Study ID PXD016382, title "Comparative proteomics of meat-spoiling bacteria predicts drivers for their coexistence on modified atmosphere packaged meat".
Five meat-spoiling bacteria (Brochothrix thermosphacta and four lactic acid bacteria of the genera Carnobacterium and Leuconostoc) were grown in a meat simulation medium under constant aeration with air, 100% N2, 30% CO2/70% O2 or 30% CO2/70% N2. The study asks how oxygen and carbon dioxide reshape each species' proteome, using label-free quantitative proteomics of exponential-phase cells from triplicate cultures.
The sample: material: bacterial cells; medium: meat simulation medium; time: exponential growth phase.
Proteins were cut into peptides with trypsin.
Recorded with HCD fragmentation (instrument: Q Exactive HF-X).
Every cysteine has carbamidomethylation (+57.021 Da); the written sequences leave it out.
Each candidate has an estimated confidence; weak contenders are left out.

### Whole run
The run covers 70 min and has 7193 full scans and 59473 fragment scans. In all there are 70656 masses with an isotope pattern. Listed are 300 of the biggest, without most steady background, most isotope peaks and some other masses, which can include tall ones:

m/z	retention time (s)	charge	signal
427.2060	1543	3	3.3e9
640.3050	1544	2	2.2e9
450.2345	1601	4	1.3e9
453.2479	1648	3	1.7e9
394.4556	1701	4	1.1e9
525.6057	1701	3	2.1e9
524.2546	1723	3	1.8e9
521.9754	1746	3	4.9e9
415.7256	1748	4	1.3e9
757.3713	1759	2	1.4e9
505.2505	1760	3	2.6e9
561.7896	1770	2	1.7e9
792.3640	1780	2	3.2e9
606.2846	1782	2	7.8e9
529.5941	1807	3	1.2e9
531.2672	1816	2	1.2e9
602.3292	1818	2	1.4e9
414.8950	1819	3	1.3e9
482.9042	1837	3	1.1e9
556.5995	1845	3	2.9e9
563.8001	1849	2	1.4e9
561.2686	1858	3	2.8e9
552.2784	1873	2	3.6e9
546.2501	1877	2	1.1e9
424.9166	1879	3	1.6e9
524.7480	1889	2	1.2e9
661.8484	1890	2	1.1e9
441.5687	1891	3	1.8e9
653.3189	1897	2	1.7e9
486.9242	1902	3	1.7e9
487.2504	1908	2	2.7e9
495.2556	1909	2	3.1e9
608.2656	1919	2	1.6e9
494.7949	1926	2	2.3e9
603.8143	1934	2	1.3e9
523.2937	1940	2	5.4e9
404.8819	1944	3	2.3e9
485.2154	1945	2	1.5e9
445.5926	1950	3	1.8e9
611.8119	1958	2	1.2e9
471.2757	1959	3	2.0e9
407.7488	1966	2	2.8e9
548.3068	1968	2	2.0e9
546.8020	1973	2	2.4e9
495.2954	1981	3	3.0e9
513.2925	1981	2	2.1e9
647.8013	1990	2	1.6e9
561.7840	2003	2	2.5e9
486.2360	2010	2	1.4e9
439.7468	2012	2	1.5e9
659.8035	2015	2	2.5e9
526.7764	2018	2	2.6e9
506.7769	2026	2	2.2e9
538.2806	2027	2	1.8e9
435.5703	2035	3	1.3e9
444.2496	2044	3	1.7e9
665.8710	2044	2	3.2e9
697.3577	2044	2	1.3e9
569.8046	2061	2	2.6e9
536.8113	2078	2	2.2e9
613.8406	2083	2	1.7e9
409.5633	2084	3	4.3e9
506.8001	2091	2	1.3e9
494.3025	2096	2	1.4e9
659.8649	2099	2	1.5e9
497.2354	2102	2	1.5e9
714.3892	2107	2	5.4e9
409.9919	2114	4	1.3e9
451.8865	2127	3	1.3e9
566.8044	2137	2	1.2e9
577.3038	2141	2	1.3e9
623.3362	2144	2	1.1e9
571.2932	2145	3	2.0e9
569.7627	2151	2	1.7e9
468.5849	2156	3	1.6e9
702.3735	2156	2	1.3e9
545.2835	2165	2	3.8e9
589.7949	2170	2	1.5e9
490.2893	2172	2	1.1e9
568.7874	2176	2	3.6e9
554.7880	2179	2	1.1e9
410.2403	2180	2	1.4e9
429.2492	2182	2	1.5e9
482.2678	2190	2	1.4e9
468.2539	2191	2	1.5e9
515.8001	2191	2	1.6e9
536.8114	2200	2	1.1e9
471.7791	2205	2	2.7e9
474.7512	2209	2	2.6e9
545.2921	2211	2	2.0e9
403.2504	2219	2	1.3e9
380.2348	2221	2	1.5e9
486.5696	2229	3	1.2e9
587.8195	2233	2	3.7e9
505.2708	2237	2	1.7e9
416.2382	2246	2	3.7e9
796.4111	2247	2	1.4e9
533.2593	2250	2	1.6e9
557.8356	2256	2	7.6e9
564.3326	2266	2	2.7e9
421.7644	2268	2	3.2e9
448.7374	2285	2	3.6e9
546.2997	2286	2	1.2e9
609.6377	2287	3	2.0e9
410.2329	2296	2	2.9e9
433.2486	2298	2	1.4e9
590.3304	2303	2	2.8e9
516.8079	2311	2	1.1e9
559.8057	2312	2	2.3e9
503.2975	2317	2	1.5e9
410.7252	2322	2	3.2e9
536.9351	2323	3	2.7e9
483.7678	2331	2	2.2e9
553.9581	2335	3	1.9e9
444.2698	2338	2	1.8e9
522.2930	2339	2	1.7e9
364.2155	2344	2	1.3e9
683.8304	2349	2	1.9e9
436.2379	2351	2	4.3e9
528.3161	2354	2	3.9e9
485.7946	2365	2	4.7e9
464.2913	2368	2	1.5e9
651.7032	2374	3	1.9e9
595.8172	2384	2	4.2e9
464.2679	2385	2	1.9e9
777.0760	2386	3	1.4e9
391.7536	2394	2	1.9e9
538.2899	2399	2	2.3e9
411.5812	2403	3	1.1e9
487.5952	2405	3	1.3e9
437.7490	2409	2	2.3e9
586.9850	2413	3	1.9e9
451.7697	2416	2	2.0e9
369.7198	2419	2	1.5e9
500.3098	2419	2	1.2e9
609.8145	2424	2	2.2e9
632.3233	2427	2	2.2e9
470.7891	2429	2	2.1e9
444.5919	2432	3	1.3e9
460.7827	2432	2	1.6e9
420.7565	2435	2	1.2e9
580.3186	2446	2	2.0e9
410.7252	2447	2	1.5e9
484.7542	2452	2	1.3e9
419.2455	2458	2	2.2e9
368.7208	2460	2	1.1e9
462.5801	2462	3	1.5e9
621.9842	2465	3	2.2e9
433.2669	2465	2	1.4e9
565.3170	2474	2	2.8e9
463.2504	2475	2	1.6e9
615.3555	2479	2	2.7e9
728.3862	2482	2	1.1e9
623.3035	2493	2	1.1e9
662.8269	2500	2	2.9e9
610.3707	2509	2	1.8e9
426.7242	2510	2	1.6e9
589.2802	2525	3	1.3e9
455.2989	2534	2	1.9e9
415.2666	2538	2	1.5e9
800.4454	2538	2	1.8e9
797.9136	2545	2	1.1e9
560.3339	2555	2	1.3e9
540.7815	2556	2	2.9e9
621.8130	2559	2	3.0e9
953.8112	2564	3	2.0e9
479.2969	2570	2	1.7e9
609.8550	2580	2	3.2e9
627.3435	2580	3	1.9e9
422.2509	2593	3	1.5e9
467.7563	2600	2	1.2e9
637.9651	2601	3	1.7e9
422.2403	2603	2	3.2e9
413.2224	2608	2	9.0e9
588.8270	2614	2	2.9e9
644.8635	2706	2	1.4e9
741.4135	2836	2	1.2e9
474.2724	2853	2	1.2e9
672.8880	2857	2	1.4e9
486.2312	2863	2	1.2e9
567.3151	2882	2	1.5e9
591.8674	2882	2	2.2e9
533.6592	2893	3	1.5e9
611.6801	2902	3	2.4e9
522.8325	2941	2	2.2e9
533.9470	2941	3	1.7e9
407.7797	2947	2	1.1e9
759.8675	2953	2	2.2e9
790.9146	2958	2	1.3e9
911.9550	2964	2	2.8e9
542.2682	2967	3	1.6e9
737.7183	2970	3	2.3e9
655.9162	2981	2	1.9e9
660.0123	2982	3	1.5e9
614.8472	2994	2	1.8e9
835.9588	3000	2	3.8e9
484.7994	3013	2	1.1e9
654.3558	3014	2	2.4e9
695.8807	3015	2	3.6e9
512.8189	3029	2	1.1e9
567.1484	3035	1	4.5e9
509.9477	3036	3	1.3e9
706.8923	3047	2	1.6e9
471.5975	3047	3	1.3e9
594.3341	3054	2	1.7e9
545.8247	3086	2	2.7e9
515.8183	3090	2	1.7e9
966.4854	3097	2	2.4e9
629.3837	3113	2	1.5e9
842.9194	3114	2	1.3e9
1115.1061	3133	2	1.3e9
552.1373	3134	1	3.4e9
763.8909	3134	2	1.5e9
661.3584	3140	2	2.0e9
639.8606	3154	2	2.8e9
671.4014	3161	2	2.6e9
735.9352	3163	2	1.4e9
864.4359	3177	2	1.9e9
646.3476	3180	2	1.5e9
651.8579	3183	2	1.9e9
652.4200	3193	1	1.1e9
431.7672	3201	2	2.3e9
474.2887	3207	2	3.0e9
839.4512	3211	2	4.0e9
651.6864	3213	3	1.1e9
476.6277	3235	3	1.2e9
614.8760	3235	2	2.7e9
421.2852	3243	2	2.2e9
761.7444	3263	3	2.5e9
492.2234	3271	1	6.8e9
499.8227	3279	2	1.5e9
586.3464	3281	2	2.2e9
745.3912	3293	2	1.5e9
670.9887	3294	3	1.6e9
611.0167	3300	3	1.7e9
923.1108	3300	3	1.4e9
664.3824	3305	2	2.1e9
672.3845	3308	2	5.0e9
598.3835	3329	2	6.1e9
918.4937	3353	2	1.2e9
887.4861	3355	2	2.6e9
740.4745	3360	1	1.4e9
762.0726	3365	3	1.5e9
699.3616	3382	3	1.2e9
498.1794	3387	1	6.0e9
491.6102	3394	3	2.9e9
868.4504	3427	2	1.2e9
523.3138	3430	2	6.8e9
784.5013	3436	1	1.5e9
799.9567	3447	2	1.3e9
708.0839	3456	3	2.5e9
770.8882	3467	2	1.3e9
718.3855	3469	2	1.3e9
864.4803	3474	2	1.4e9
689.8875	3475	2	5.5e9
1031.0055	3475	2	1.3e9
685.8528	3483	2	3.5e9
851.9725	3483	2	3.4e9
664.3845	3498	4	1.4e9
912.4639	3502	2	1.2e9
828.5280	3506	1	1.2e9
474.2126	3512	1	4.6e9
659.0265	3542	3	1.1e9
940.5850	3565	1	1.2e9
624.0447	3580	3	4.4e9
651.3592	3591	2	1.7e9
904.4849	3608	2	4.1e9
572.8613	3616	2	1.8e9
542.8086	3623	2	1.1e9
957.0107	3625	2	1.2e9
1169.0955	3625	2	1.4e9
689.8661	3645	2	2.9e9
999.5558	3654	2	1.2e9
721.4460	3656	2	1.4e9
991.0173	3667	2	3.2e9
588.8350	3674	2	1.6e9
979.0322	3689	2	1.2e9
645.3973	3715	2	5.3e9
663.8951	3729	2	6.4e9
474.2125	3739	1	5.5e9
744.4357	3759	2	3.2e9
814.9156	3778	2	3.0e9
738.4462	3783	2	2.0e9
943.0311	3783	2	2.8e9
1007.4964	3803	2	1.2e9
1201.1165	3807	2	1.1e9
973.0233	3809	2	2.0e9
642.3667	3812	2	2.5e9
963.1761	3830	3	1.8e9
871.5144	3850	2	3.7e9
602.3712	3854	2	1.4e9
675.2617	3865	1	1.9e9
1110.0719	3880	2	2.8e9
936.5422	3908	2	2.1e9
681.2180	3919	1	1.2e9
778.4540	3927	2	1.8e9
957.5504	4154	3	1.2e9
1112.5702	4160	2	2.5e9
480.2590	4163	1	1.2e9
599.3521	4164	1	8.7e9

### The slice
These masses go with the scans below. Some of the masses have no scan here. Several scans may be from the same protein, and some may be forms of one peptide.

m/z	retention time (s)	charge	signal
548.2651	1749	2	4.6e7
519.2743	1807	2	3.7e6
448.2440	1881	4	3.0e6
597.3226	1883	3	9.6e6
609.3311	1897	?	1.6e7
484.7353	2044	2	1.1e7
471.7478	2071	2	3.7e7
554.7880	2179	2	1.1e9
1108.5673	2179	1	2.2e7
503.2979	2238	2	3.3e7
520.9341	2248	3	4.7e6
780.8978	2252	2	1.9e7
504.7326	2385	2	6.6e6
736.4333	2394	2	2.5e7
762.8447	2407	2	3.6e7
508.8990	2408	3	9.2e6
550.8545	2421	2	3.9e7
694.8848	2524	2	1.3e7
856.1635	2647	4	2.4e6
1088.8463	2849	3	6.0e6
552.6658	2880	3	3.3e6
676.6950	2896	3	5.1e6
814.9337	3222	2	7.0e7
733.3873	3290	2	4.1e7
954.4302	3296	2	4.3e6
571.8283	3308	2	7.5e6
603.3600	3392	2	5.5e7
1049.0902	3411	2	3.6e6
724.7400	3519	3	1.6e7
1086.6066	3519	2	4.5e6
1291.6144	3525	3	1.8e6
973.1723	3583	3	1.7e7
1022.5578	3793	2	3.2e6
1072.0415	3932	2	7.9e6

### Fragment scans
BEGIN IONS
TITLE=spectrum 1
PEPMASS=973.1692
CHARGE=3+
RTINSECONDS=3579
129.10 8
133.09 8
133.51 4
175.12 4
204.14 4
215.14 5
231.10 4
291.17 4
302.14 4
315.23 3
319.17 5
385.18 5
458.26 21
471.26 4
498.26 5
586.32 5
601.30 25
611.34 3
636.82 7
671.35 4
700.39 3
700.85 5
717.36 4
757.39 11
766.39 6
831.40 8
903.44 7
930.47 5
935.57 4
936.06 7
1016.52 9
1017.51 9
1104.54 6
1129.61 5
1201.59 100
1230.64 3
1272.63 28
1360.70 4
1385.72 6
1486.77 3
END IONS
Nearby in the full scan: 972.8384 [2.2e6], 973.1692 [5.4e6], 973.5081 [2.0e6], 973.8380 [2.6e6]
ID: ISKEEMNAILTEATLAPSSVNMQPWR selected as M+1
Probability: 0.99
Annotated peaks:
1201.59 y10
1272.63 y11
601.30 y10(2+)
757.39 b14-H2O(2+)
1017.51 y8
1016.52 b9
831.40 y6
903.44 b8
636.82 y11(2+)
766.39 b14(2+)
1385.72 y12
1104.54 y9
586.32 y4
1129.61 b10
215.14 int. LT
930.47 y7
302.14 int. TEA
717.36 y5
175.12 y1
231.10 int. TE
671.35 b12-H2O(2+)
1486.77 y13

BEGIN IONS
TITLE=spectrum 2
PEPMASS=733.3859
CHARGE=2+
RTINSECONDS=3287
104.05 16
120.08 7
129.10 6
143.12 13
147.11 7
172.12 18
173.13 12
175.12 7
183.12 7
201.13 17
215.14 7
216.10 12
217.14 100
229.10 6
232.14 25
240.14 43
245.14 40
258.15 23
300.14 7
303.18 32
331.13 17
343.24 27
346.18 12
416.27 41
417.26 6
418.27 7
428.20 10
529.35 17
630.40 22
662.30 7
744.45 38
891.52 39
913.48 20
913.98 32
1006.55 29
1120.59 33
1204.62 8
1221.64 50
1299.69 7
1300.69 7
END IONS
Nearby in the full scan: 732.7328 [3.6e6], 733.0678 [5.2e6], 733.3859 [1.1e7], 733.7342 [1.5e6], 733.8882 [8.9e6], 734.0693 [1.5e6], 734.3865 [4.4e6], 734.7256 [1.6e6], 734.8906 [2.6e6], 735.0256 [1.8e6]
ID: MLTNDFNTILAGR
Probability: 0.99
Annotated peaks:
217.14 a2
1221.64 y11
416.27 y4
245.14 b2
891.52 y8
744.45 y7
1120.59 y10
303.18 y3
1006.55 y9
232.14 y2
630.40 y6
331.13 int. TND
529.35 y5
104.05 imm(M)
216.10 int. TN
346.18 b3
1204.62 y11-NH3
175.12 y1
215.14 int. LT
120.08 imm(F)

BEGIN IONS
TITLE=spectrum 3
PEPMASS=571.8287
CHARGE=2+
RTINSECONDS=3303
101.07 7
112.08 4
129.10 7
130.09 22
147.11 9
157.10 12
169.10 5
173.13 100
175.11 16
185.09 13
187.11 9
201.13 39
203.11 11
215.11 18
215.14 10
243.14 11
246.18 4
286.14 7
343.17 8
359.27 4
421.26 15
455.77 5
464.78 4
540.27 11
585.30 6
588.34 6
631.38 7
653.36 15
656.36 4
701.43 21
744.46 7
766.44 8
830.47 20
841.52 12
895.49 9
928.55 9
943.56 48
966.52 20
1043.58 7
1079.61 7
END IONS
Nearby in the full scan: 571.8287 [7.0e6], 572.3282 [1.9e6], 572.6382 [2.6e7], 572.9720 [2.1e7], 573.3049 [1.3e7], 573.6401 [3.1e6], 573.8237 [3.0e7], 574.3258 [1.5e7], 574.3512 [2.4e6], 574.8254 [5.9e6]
ID: VDSPLELIEK
Probability: 0.99
Annotated peaks:
130.09 y1-NH3
215.11 b2
421.26 y7(2+)
841.52 y7
928.55 y8
187.11 a2
147.11 y1
129.10 y1-H2O
744.46 y6
631.38 y5
1043.58 y9
455.77 y8-H2O(2+)
464.78 y8(2+)
Likely also present: TTTTTMIAEILNHNR [z=3] - b2 203.11, y5 653.36, y6 766.44, y7 895.49, y8 966.52, y9 1079.61

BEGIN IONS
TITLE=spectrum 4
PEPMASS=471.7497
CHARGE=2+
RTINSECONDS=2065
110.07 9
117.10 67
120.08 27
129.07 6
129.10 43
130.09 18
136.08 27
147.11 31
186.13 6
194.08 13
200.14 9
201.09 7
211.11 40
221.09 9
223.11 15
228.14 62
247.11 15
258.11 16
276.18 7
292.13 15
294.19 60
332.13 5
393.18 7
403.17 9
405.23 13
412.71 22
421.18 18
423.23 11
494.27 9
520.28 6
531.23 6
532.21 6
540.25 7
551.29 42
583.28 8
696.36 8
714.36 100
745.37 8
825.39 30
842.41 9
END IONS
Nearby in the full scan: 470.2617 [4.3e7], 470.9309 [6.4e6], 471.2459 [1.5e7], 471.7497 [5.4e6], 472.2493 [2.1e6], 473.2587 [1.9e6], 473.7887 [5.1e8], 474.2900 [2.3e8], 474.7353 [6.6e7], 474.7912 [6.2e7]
ID: VQYGAEFK selected as M+1
Probability: 0.99
Annotated peaks:
714.36 y6
228.14 b2
294.19 y2
129.10 y1-H2O
551.29 y5
211.11 b2-NH3
147.11 y1
825.39 y7-NH3
136.08 imm(Y)
120.08 imm(F)
412.71 y7-H2O(2+)
130.09 y1-NH3
421.18 int. YGAE
258.11 int. GAE
292.13 int. QY
423.23 y3
842.41 y7
200.14 a2
221.09 int. YG
494.27 y4
276.18 y2-H2O
201.09 int. AE
129.07 int. GA

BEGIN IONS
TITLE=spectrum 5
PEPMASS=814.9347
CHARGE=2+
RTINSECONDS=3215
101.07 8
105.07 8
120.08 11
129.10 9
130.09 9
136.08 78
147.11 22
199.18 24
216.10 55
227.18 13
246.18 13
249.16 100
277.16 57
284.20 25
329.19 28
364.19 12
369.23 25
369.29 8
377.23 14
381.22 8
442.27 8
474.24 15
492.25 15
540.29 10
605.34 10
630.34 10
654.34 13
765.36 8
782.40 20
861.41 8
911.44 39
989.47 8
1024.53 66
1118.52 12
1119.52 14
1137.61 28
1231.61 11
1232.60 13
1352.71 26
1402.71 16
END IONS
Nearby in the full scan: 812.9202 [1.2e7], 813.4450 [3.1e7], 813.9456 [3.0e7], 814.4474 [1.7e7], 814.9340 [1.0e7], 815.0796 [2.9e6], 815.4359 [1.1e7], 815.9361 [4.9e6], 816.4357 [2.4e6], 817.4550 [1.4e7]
ID: YLSQILEQNYMVK
Probability: 0.99
Annotated peaks:
249.16 a2
136.08 imm(Y)
1024.53 y8
277.16 b2
216.10 int. SQ
911.44 y7
1137.61 y9
329.19 int. LSQ
1352.71 y11
199.18 int. IL-CO
147.11 y1
782.40 y6
492.25 b4
474.24 b4-H2O
377.23 y3
227.18 int. IL
654.34 y5
246.18 y2
364.19 b3
540.29 y4
605.34 b5
130.09 y1-NH3
129.10 y1-H2O
442.27 int. LSQI
101.07 imm(Q)
765.36 y6-NH3

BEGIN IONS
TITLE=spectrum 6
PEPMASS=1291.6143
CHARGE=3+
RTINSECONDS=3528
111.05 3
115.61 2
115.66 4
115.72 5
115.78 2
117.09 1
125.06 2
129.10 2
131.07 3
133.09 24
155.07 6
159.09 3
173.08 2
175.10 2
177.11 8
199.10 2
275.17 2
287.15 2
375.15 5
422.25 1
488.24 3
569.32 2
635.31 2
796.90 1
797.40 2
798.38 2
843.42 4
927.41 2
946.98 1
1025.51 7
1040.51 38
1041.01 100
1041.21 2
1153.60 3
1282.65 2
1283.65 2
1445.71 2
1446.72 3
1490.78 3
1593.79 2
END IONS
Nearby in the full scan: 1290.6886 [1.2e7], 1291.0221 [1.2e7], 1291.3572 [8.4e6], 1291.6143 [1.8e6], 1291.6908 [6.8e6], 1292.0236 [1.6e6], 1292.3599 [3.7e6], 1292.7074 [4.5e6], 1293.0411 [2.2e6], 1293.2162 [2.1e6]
ID: AFETGLMSLSHSEFPTDTYYFQEGQQLDAETISK selected as M+2
Probability: 0.50
Annotated peaks:
1446.72 y13
1593.79 y14
797.40 y14(2+)

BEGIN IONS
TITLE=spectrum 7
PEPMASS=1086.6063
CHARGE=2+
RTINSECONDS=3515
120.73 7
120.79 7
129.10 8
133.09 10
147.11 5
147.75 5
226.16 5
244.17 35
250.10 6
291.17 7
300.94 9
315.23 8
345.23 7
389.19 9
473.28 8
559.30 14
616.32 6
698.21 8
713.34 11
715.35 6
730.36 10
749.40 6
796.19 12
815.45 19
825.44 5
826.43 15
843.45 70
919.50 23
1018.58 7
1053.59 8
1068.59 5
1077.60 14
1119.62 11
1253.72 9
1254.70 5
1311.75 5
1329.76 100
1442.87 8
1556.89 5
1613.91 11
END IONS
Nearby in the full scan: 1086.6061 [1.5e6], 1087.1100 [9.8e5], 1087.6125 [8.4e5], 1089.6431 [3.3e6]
ID: KMEGLGNIPITVGLFEQTPK
Probability: 0.99
Annotated peaks:
1329.76 y12
843.45 b8
244.17 y2
919.50 y8
815.45 a8
826.43 b8-NH3
1077.60 precursor-H2O(2+)
559.30 b5
1119.62 y10
713.34 b7-NH3
1613.91 y15
730.36 b7
1253.72 b12
389.19 b3
1053.59 b10
129.10 y1-H2O
473.28 y4
1018.58 y9
749.40 y6
616.32 b6
1311.75 y12-H2O
825.44 b8-H2O
226.16 y2-H2O
1556.89 y14
147.11 y1

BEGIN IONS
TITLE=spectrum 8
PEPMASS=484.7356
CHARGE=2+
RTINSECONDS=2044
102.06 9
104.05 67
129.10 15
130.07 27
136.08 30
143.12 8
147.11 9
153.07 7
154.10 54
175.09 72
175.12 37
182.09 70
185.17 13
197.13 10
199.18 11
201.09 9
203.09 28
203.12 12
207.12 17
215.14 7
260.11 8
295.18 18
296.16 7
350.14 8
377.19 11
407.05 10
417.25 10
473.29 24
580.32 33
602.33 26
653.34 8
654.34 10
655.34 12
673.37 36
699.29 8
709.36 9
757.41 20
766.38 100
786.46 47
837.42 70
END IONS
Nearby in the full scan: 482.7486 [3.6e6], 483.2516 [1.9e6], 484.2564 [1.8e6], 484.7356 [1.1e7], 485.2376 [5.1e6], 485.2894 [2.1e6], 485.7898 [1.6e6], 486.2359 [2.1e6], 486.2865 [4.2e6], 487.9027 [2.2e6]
ID: MAGEYLER
Probability: 0.99
Annotated peaks:
766.38 y6
175.09 a2
837.42 y7
104.05 imm(M)
175.12 y1
580.32 y4
136.08 imm(Y)
203.09 b2
417.25 y3
709.36 y5
102.06 imm(E)
350.14 int. GEY
260.11 b3

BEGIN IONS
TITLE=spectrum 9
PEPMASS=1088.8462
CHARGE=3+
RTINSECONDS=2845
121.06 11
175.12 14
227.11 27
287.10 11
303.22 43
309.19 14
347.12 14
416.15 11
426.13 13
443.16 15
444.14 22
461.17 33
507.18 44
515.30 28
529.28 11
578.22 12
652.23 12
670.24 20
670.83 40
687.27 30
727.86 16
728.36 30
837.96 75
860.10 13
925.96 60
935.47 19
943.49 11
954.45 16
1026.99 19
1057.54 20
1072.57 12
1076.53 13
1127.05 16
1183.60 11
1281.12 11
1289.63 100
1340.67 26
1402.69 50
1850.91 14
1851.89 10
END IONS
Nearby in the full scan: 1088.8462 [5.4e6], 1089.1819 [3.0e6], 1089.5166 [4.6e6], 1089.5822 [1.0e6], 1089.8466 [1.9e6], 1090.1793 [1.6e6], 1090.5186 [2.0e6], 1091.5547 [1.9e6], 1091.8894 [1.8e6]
ID: SSGDNPEPDLTVSDPEGLNPADNGELEPDKR
Probability: 0.90
Annotated peaks:
1289.63 y24(2+)
925.96 y17(2+)
1402.69 y26(2+)
303.22 y2
670.83 y12(2+)
461.17 b5
687.27 b7
515.30 y4
227.11 int. PE
1340.67 y12
444.14 b5-NH3
1057.54 y9
670.24 b7-NH3
1026.99 y19(2+)
727.86 y13(2+)
1127.05 y21(2+)
443.16 b5-H2O
347.12 b4
1850.91 y17
175.12 y1
1076.53 y20(2+)
529.28 y9(2+)
287.10 int. GDN
1183.60 y22(2+)
1281.12 y24-NH3(2+)
416.15 int. DNGE

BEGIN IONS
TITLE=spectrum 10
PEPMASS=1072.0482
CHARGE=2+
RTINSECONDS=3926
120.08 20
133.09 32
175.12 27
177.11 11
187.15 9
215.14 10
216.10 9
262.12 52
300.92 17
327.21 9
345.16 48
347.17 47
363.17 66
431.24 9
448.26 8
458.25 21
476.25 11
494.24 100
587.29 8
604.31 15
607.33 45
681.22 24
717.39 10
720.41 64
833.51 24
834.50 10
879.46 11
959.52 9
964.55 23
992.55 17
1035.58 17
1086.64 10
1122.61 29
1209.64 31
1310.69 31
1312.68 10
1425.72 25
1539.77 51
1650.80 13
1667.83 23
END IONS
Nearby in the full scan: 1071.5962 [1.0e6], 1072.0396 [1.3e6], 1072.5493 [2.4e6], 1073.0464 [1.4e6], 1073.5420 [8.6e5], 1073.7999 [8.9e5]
ID: FNTLQNDTSSAMILIFGDR
Probability: 0.99
Annotated peaks:
494.24 y4
363.17 b3
720.41 y6
262.12 b2
1539.77 y14
345.16 b3-H2O
347.17 y3
607.33 y5
1310.69 y12
1209.64 y11
1122.61 y10
175.12 y1
1425.72 y13
1667.83 y15
964.55 y8
458.25 b4-H2O
120.08 imm(F)
1035.58 y9
604.31 b5
1650.80 y15-NH3
476.25 b4
215.14 int. TL
216.10 int. NT
187.15 int. TL-CO
587.29 b5-NH3
448.26 a4

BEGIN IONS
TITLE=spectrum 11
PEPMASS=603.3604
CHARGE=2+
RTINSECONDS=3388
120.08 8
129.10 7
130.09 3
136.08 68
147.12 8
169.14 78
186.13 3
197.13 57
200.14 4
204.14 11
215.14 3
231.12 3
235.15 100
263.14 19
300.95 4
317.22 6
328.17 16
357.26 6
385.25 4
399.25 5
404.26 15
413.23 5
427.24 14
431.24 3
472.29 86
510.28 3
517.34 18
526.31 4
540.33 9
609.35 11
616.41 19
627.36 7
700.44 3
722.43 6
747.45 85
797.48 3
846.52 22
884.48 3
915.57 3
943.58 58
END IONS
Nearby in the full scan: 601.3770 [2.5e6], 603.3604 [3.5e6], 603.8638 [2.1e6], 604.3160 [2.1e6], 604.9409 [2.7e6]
ID: YVPVMVLSIGK
Probability: 0.99
Annotated peaks:
235.15 a2
472.29 y9(2+)
747.45 y7
169.14 int. VP-CO
136.08 imm(Y)
943.58 y9
197.13 int. VP
846.52 y8
263.14 b2
616.41 y6
517.34 y5
328.17 int. PVM
404.26 y4
427.24 int. VPVM
204.14 y2
540.33 int. PVMVL
147.12 y1
627.36 int. PVMVLS
129.10 y1-H2O
317.22 y3
130.09 y1-NH3
231.12 int. VM
431.24 int. MVLS
186.13 y2-H2O

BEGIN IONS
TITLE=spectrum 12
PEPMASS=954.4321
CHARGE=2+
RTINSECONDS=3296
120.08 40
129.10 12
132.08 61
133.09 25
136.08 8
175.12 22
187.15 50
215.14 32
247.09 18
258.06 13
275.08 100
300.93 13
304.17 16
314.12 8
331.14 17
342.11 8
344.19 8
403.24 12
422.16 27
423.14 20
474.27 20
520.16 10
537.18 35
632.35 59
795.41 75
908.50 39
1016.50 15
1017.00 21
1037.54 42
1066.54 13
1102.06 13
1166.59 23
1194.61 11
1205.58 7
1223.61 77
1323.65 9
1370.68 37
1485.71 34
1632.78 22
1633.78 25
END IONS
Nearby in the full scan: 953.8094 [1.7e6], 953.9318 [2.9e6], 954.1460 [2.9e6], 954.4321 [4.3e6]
ID: NCFDFGEEIYGTAVER selected as M+1
Probability: 0.90
Annotated peaks:
275.08 b2
1223.61 y11
795.41 y7
632.35 y6
1037.54 y9
120.08 imm(F)
908.50 y8
1370.68 y12
537.18 b4
1485.71 y13
422.16 b3
1633.78 y14 iso1
1166.59 y10
175.12 y1
1632.78 y14
474.27 y4
423.14 int. CFD
247.09 a2
304.17 y2
258.06 b2-NH3
403.24 y3
520.16 b4-NH3
136.08 imm(Y)

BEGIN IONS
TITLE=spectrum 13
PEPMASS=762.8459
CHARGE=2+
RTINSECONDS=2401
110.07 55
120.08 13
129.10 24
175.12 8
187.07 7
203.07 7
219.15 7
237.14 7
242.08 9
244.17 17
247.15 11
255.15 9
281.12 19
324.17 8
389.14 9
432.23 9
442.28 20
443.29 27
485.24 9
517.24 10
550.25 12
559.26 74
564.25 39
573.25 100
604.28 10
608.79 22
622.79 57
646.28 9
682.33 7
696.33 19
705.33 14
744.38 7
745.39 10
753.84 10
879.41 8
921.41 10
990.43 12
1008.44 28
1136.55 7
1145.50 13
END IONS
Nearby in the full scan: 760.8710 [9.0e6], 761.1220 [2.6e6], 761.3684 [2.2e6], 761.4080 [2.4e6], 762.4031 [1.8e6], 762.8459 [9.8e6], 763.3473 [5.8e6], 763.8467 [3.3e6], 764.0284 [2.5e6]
ID: DSGEKEFQSHVFD
Probability: 0.99
Annotated peaks:
573.25 b10(2+)
622.79 b11(2+)
110.07 imm(H)
564.25 b10-H2O(2+)
1008.44 b9
696.33 b12(2+)
281.12 y2
705.33 y12(2+)
120.08 imm(F)
1145.50 b10
990.43 b9-H2O
247.15 int. VF
604.28 y5
517.24 y4
921.41 b8
753.84 precursor-H2O(2+)
646.28 b6
389.14 b4
242.08 b3-H2O
879.41 y7
324.17 int. SHV
187.07 int. GE
219.15 int. VF-CO
237.14 int. HV
203.07 b2
1136.55 y9

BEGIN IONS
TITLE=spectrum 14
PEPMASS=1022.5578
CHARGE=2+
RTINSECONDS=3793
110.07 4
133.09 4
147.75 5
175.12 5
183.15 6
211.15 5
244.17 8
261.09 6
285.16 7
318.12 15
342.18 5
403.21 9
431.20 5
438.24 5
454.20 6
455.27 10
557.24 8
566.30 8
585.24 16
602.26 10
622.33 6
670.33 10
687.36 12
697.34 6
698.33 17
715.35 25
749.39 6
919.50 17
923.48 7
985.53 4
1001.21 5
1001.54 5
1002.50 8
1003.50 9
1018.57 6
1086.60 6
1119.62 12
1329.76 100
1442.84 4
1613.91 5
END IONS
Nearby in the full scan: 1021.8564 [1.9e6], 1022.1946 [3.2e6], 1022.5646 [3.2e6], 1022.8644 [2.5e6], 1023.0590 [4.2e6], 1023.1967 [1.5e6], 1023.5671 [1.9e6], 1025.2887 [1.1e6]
Compared with scan 7, the neutral mass is about 128.10 Da lighter. Recurring here: that scan's y2, y6, y8, y9, y10, y12 and y15. Moved by the same mass: that scan's b3 to 261.09 (b2 here), b5 to 431.20 (b4 here), b8 to 715.35 (b7 here).
ID: MEGLGNIPITVGLFEQTPK
Probability: 0.99
Annotated peaks:
1329.76 y12
715.35 b7
698.33 b7-NH3
919.50 y8
585.24 b6-NH3
318.12 b3
687.36 a7
1119.62 y10
455.27 y4-H2O
403.21 a4
244.17 y2
285.16 int. LGN
261.09 b2
183.15 int. IP-CO
1018.57 y9
697.34 b7-H2O
749.39 y6
431.20 b4
211.15 int. IP
342.18 int. GLGN
1613.91 y15
1001.54 y9-NH3
1442.84 y13

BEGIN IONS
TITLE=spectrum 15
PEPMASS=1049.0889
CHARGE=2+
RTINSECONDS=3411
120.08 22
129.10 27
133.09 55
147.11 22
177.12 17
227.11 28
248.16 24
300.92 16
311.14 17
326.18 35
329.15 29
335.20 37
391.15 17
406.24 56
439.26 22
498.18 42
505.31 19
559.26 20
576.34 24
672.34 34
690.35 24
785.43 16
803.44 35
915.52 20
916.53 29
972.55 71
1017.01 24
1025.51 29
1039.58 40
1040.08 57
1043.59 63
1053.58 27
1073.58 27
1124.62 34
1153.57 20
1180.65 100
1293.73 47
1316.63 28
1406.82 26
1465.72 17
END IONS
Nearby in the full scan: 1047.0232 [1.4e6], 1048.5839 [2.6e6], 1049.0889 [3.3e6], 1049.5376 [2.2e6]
ID: unidentified

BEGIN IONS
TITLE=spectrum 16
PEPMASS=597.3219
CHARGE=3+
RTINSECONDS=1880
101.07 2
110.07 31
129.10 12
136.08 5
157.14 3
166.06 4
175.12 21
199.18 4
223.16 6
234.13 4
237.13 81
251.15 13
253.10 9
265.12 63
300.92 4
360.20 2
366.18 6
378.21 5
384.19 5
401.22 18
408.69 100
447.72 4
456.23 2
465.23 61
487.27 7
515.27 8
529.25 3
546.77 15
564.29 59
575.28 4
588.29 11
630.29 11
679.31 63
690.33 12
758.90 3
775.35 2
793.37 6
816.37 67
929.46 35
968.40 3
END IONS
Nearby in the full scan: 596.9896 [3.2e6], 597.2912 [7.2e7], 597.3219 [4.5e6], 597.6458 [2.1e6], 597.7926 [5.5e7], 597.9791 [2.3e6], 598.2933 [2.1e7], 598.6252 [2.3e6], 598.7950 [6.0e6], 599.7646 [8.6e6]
ID: SGKLDATVAQKPTEMGR selected as M+1
Probability: 0.25
Annotated peaks:
465.23 y8-NH3(2+)
929.46 y8-NH3
175.12 y1
690.33 y6
378.21 b8-NH3(2+)
758.90 y14(2+)
101.07 imm(Q)

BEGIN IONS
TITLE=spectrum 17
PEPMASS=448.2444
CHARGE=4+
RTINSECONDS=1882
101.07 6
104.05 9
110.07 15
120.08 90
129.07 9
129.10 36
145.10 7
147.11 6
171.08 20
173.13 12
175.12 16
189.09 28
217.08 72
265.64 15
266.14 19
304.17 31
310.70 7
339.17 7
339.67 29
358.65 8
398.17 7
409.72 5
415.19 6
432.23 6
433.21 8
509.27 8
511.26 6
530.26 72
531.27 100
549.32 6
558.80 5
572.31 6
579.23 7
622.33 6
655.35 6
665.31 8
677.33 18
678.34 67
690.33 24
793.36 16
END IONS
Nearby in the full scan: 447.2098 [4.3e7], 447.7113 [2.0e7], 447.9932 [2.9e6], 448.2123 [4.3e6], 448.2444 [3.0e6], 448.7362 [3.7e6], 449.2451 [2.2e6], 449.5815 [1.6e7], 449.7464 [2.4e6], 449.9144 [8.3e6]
ID: SGKLDATVAQKPTEMGR selected as M+1
Probability: 0.90
Annotated peaks:
690.33 y6
175.12 y1
104.05 imm(M)
509.27 y9(2+)
572.31 b6
655.35 b7-H2O
101.07 imm(Q)
558.80 y10(2+)
409.72 y7(2+)

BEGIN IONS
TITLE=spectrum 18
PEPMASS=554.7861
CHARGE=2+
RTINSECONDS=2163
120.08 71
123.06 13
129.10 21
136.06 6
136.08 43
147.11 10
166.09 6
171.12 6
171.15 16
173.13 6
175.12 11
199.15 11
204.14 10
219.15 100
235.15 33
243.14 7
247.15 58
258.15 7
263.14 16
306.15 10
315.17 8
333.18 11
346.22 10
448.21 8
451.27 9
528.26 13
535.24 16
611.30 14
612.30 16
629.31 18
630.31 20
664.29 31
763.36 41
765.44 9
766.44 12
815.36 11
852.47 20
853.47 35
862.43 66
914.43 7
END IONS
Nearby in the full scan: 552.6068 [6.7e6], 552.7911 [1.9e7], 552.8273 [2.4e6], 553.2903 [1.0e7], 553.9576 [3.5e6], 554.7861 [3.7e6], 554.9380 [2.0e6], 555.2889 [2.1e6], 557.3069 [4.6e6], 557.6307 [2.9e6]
ID: FVVVESDEGK
Probability: 0.99
Annotated peaks:
219.15 a2
120.08 imm(F)
862.43 y8
247.15 b2
763.36 y7
664.29 y6
129.10 y1-H2O
535.24 y5
171.15 int. VV-CO
333.18 y3
199.15 int. VV
346.22 b3
147.11 y1
204.14 y2
315.17 y3-H2O
448.21 y4

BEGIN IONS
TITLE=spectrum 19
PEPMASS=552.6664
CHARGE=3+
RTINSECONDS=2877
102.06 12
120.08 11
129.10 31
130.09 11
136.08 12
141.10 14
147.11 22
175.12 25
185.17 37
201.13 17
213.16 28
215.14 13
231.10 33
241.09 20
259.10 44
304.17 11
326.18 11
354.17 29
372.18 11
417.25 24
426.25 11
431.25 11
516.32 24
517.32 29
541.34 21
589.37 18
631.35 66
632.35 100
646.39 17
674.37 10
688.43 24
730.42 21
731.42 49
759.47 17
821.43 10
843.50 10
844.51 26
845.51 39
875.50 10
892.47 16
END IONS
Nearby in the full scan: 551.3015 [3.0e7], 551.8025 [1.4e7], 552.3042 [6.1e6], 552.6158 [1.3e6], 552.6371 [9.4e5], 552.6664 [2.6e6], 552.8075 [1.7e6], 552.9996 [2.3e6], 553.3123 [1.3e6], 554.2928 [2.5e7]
ID: unidentified

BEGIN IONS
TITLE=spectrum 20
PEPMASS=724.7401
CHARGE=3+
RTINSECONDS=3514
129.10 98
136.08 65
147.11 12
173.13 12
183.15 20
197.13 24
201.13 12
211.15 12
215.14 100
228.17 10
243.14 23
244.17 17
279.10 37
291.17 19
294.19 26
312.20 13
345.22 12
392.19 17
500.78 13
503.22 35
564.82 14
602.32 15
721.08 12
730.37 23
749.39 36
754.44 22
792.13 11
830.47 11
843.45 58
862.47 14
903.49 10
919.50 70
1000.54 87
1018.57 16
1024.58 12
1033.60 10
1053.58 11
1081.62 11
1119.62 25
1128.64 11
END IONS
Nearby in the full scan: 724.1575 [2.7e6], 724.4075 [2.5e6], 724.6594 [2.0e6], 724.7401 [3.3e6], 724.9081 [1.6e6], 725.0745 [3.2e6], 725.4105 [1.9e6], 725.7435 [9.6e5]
Same neutral mass as scan 7, at another charge and at about the same time. Recurring here: scan 7's b8, b10, y1, y2, y6, y8, y9 and y10.
ID: KMEGLGNIPITVGLFEQTPK
Probability: 0.99
Annotated peaks:
129.10 y1-H2O
919.50 y8
843.45 b8
749.39 y6
294.19 int. PIT-H2O
1119.62 y10
730.37 b7
244.17 y2
1018.57 y9
602.32 y5
862.47 y7
312.20 int. PIT
345.22 y3
147.11 y1
1053.58 b10

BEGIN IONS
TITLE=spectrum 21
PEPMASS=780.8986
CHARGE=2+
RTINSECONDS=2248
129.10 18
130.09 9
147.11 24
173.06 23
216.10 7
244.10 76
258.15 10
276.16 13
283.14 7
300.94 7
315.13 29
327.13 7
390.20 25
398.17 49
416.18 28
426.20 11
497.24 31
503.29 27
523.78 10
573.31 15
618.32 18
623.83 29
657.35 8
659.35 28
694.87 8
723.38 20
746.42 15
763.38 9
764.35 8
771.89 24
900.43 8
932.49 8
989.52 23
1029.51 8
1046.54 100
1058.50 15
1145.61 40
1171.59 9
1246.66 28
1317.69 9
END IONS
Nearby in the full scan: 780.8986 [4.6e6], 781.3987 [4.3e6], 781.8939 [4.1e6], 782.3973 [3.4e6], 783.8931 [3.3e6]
ID: DGAATVGGWKDINEK
Probability: 0.99
Annotated peaks:
1046.54 y9
244.10 b3
398.17 b5-H2O
1145.61 y10
497.24 b6-H2O
315.13 b4
623.83 y11(2+)
416.18 b5
1246.66 y11
659.35 y12(2+)
503.29 y4
390.20 y3
147.11 y1
771.89 precursor-H2O(2+)
989.52 y8
173.06 b2
723.38 y14(2+)
129.10 y1-H2O
618.32 y5
573.31 y10(2+)
1058.50 b11
746.42 y6
276.16 y2
258.15 y2-H2O
523.78 y9(2+)
1171.59 b12
1317.69 y12
130.09 y1-NH3
694.87 y13(2+)
932.49 y7
1029.51 y9-NH3
216.10 a3

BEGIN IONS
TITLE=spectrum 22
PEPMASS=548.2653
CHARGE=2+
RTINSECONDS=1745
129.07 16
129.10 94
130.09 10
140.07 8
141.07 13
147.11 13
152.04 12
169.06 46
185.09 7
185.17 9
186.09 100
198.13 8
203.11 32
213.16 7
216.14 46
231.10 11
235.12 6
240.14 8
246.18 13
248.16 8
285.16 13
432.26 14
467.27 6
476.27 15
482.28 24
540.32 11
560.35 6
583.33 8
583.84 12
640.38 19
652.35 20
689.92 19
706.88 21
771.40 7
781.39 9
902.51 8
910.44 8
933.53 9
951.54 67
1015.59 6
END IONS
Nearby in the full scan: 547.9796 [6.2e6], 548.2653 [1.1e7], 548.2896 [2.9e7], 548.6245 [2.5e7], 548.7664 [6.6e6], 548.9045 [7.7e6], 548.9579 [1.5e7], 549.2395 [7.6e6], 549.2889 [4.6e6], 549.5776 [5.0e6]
ID: ANEEGYASVR
Probability: 0.90
Annotated peaks:
186.09 b2
169.06 b2-NH3
652.35 y6
432.26 y4
781.39 y7
910.44 y8

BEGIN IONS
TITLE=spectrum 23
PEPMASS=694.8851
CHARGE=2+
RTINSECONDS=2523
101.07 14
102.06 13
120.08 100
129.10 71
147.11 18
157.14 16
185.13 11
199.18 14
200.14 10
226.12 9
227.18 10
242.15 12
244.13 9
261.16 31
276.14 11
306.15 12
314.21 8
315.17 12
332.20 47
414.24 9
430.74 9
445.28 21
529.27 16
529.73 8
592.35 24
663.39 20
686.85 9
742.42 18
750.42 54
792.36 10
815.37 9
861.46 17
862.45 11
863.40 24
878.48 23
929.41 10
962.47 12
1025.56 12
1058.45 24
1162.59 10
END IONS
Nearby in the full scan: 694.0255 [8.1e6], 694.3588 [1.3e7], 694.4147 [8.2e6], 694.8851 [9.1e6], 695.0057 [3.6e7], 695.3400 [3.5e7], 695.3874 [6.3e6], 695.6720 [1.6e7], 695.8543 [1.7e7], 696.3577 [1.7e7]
ID: LLSLVASNNSEGGK
Probability: 0.99
Annotated peaks:
129.10 y1-H2O
261.16 y3
863.40 y9
147.11 y1
529.27 y11-H2O(2+)
199.18 a2
102.06 imm(E)
962.47 y10
227.18 b2
792.36 y8
1162.59 y12
244.13 y3-NH3
314.21 b3

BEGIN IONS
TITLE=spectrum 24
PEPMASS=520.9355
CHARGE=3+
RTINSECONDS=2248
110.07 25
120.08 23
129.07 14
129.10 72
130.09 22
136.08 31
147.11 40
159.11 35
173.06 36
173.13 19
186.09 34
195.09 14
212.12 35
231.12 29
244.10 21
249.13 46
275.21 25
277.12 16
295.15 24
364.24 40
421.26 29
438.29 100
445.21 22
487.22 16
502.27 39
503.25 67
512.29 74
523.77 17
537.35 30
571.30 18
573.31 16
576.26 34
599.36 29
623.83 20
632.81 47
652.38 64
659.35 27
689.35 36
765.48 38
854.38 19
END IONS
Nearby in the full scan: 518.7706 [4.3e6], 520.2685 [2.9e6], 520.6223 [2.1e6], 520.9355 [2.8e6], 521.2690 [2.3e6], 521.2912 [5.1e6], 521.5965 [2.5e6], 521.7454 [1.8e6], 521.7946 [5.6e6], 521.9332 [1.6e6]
Same neutral mass as scan 21, at another charge and at about the same time. The peaks in common include that scan's b2, b3, y1, y9(2+), y10(2+), y11(2+) and y12(2+).
ID: DGAATVGGWKDINEK
Probability: 0.90
Annotated peaks:
129.10 y1-H2O
147.11 y1
173.06 b2
659.35 y12(2+)
130.09 y1-NH3
244.10 b3
623.83 y11(2+)
523.77 y9(2+)
573.31 y10(2+)

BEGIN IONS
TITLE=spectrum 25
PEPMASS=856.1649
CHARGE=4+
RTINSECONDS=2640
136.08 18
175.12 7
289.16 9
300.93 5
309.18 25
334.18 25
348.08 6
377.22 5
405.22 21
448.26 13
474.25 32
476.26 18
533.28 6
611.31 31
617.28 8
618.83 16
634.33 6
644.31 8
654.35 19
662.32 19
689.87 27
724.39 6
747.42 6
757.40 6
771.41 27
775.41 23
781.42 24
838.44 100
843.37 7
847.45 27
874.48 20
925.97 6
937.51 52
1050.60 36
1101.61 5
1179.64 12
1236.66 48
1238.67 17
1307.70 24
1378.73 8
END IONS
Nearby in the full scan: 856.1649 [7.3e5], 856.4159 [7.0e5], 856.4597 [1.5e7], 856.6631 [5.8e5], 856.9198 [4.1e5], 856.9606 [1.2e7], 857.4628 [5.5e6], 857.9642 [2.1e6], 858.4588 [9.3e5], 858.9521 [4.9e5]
ID: none found

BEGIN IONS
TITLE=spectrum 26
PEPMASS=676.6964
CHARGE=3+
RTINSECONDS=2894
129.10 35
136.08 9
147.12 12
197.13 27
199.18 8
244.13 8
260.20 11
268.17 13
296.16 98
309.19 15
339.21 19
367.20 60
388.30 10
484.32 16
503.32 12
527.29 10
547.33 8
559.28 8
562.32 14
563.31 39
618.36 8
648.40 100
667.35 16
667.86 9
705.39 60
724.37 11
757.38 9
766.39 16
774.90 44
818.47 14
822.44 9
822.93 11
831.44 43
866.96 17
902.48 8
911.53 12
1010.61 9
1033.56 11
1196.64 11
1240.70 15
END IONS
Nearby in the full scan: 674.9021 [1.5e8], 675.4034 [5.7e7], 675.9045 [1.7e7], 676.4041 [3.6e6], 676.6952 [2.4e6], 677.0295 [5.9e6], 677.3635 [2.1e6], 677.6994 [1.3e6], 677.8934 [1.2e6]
ID: (-17.03)-QIAALTNHYNTISDDKLK
Probability: 0.99
Annotated peaks:
296.16 b3
367.20 b4
705.39 y6
774.90 y13(2+)
831.44 y14(2+)
129.10 y1-H2O
197.13 a2
339.21 a4
866.96 y15(2+)
667.35 y11(2+)
766.39 y13-NH3(2+)
818.47 y7
268.17 a3
147.12 y1
503.32 y4
1196.64 y10
724.37 y12(2+)
1033.56 y9
822.93 y14-NH3(2+)
260.20 y2
388.30 y3
136.08 imm(Y)
822.44 y14-H2O(2+)
902.48 y16(2+)
244.13 int. DK
618.36 y5

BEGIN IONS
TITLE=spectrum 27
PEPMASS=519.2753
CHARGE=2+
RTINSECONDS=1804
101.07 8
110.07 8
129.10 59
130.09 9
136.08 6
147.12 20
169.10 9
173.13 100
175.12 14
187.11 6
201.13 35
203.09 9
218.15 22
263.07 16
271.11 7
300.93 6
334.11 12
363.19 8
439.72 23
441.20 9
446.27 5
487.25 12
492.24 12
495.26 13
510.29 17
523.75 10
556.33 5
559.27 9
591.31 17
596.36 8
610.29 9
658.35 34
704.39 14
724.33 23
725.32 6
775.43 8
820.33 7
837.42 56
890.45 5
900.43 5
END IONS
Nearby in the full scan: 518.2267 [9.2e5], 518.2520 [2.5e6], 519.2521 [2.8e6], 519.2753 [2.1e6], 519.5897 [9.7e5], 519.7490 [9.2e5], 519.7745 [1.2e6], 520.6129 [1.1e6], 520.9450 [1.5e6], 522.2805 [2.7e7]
ID: TVINDGQYK
Probability: 0.99
Annotated peaks:
173.13 a2
129.10 y1-H2O
837.42 y7
201.13 b2
724.33 y6
147.12 y1
495.26 y4
610.29 y5
130.09 y1-NH3
101.07 imm(Q)
136.08 imm(Y)
Likely also present: M(+15.99)DALVESEK [z=2] - b2 263.07, b3 334.11, y3 363.19, y4 492.24, y5 591.31, y6 704.39, y7 775.43, y8 890.45

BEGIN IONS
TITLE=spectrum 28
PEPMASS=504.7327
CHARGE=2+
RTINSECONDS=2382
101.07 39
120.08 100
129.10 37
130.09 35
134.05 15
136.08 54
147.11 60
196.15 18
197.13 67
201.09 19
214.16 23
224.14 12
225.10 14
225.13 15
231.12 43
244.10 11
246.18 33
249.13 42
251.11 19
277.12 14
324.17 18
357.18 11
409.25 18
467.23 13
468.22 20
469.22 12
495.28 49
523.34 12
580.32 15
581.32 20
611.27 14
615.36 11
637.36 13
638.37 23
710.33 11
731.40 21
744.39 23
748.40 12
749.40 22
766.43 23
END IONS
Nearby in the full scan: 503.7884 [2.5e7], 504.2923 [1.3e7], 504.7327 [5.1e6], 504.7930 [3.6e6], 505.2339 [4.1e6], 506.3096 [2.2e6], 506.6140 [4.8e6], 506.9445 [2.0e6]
ID: no reliable match

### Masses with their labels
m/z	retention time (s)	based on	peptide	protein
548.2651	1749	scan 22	ANEEGYASVR	Nitroreductase family protein (A0A5F0MFJ2)
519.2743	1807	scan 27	TVINDGQYK	CamS family sex pheromone protein (A0A2R7ZZA7)
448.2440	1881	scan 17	SGKLDATVAQKPTEMGR selected as M+1	D-ribose ABC transporter substrate-binding protein (A0AAW8RDV5)
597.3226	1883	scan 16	SGKLDATVAQKPTEMGR selected as M+1 (only a guess)	D-ribose ABC transporter substrate-binding protein (A0AAW8RDV5), if the peptide is right
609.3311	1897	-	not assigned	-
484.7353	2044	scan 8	MAGEYLER	D-ribose ABC transporter substrate-binding protein (A0AAW8RDV5)
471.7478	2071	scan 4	VQYGAEFK selected as M+1	CamS family sex pheromone protein (A0A2R7ZZA7)
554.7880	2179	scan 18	FVVVESDEGK	Nitroreductase family protein (A0A5F0MFJ2)
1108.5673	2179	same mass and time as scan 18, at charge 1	FVVVESDEGK	Nitroreductase family protein (A0A5F0MFJ2)
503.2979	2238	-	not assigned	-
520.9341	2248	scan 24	DGAATVGGWKDINEK	CamS family sex pheromone protein (A0A2R7ZZA7)
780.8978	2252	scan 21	DGAATVGGWKDINEK	CamS family sex pheromone protein (A0A2R7ZZA7)
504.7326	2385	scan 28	not assigned	-
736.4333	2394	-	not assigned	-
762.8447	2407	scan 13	DSGEKEFQSHVFD	CamS family sex pheromone protein (A0A2R7ZZA7)
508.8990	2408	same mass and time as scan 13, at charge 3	DSGEKEFQSHVFD	CamS family sex pheromone protein (A0A2R7ZZA7)
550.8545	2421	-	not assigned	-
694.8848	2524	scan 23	LLSLVASNNSEGGK	D-ribose ABC transporter substrate-binding protein (A0AAW8RDV5)
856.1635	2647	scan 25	not assigned	-
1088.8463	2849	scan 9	SSGDNPEPDLTVSDPEGLNPADNGELEPDKR	CamS family sex pheromone protein (A0A2R7ZZA7)
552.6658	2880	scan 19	not assigned	-
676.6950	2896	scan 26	(-17.03)-QIAALTNHYNTISDDKLK	Nitroreductase family protein (A0A5F0MFJ2)
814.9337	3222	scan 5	YLSQILEQNYMVK	CamS family sex pheromone protein (A0A2R7ZZA7)
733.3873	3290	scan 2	MLTNDFNTILAGR	Nitroreductase family protein (A0A5F0MFJ2)
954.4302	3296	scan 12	NCFDFGEEIYGTAVER selected as M+1	Nitroreductase family protein (A0A5F0MFJ2)
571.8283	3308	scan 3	VDSPLELIEK	D-ribose ABC transporter substrate-binding protein (A0AAW8RDV5)
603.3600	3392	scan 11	YVPVMVLSIGK	Nitroreductase family protein (A0A5F0MFJ2)
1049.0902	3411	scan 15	not assigned	-
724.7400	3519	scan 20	KMEGLGNIPITVGLFEQTPK	CamS family sex pheromone protein (A0A2R7ZZA7)
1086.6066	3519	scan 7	KMEGLGNIPITVGLFEQTPK	CamS family sex pheromone protein (A0A2R7ZZA7)
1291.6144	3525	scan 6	AFETGLMSLSHSEFPTDTYYFQEGQQLDAETISK selected as M+2 (uncertain)	CamS family sex pheromone protein (A0A2R7ZZA7), if the peptide is right
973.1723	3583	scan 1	ISKEEMNAILTEATLAPSSVNMQPWR selected as M+1	Nitroreductase family protein (A0A5F0MFJ2)
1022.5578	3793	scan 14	MEGLGNIPITVGLFEQTPK	CamS family sex pheromone protein (A0A2R7ZZA7)
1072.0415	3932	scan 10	FNTLQNDTSSAMILIFGDR	Nitroreductase family protein (A0A5F0MFJ2)

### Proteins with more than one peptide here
- Scans 1, 2, 10, 11, 12, 18, 22 and 26: 8 peptides of Nitroreductase family protein (CKN69_05850, A0A5F0MFJ2). These scans cover residues 1-13, 25-60, 69-103, 114-131 and 178-198 of its 208 residues.
- Scans 3, 8, 17 and 23: 4 peptides of D-ribose ABC transporter substrate-binding protein (MX635_05405, A0AAW8RDV5). These scans cover residues 136-157, 264-280 and 299-308 of its 310 residues. Scan 16 may belong here too.
- Scans 4, 5, 7, 9, 13, 14, 20, 21, 24 and 27: 8 peptides of CamS family sex pheromone protein (CKN69_01735, A0A2R7ZZA7). These scans cover residues 53-61, 118-148, 152-164, 189-196, 221-240, 256-270 and 371-383 of its 383 residues. Scan 6 may belong here too.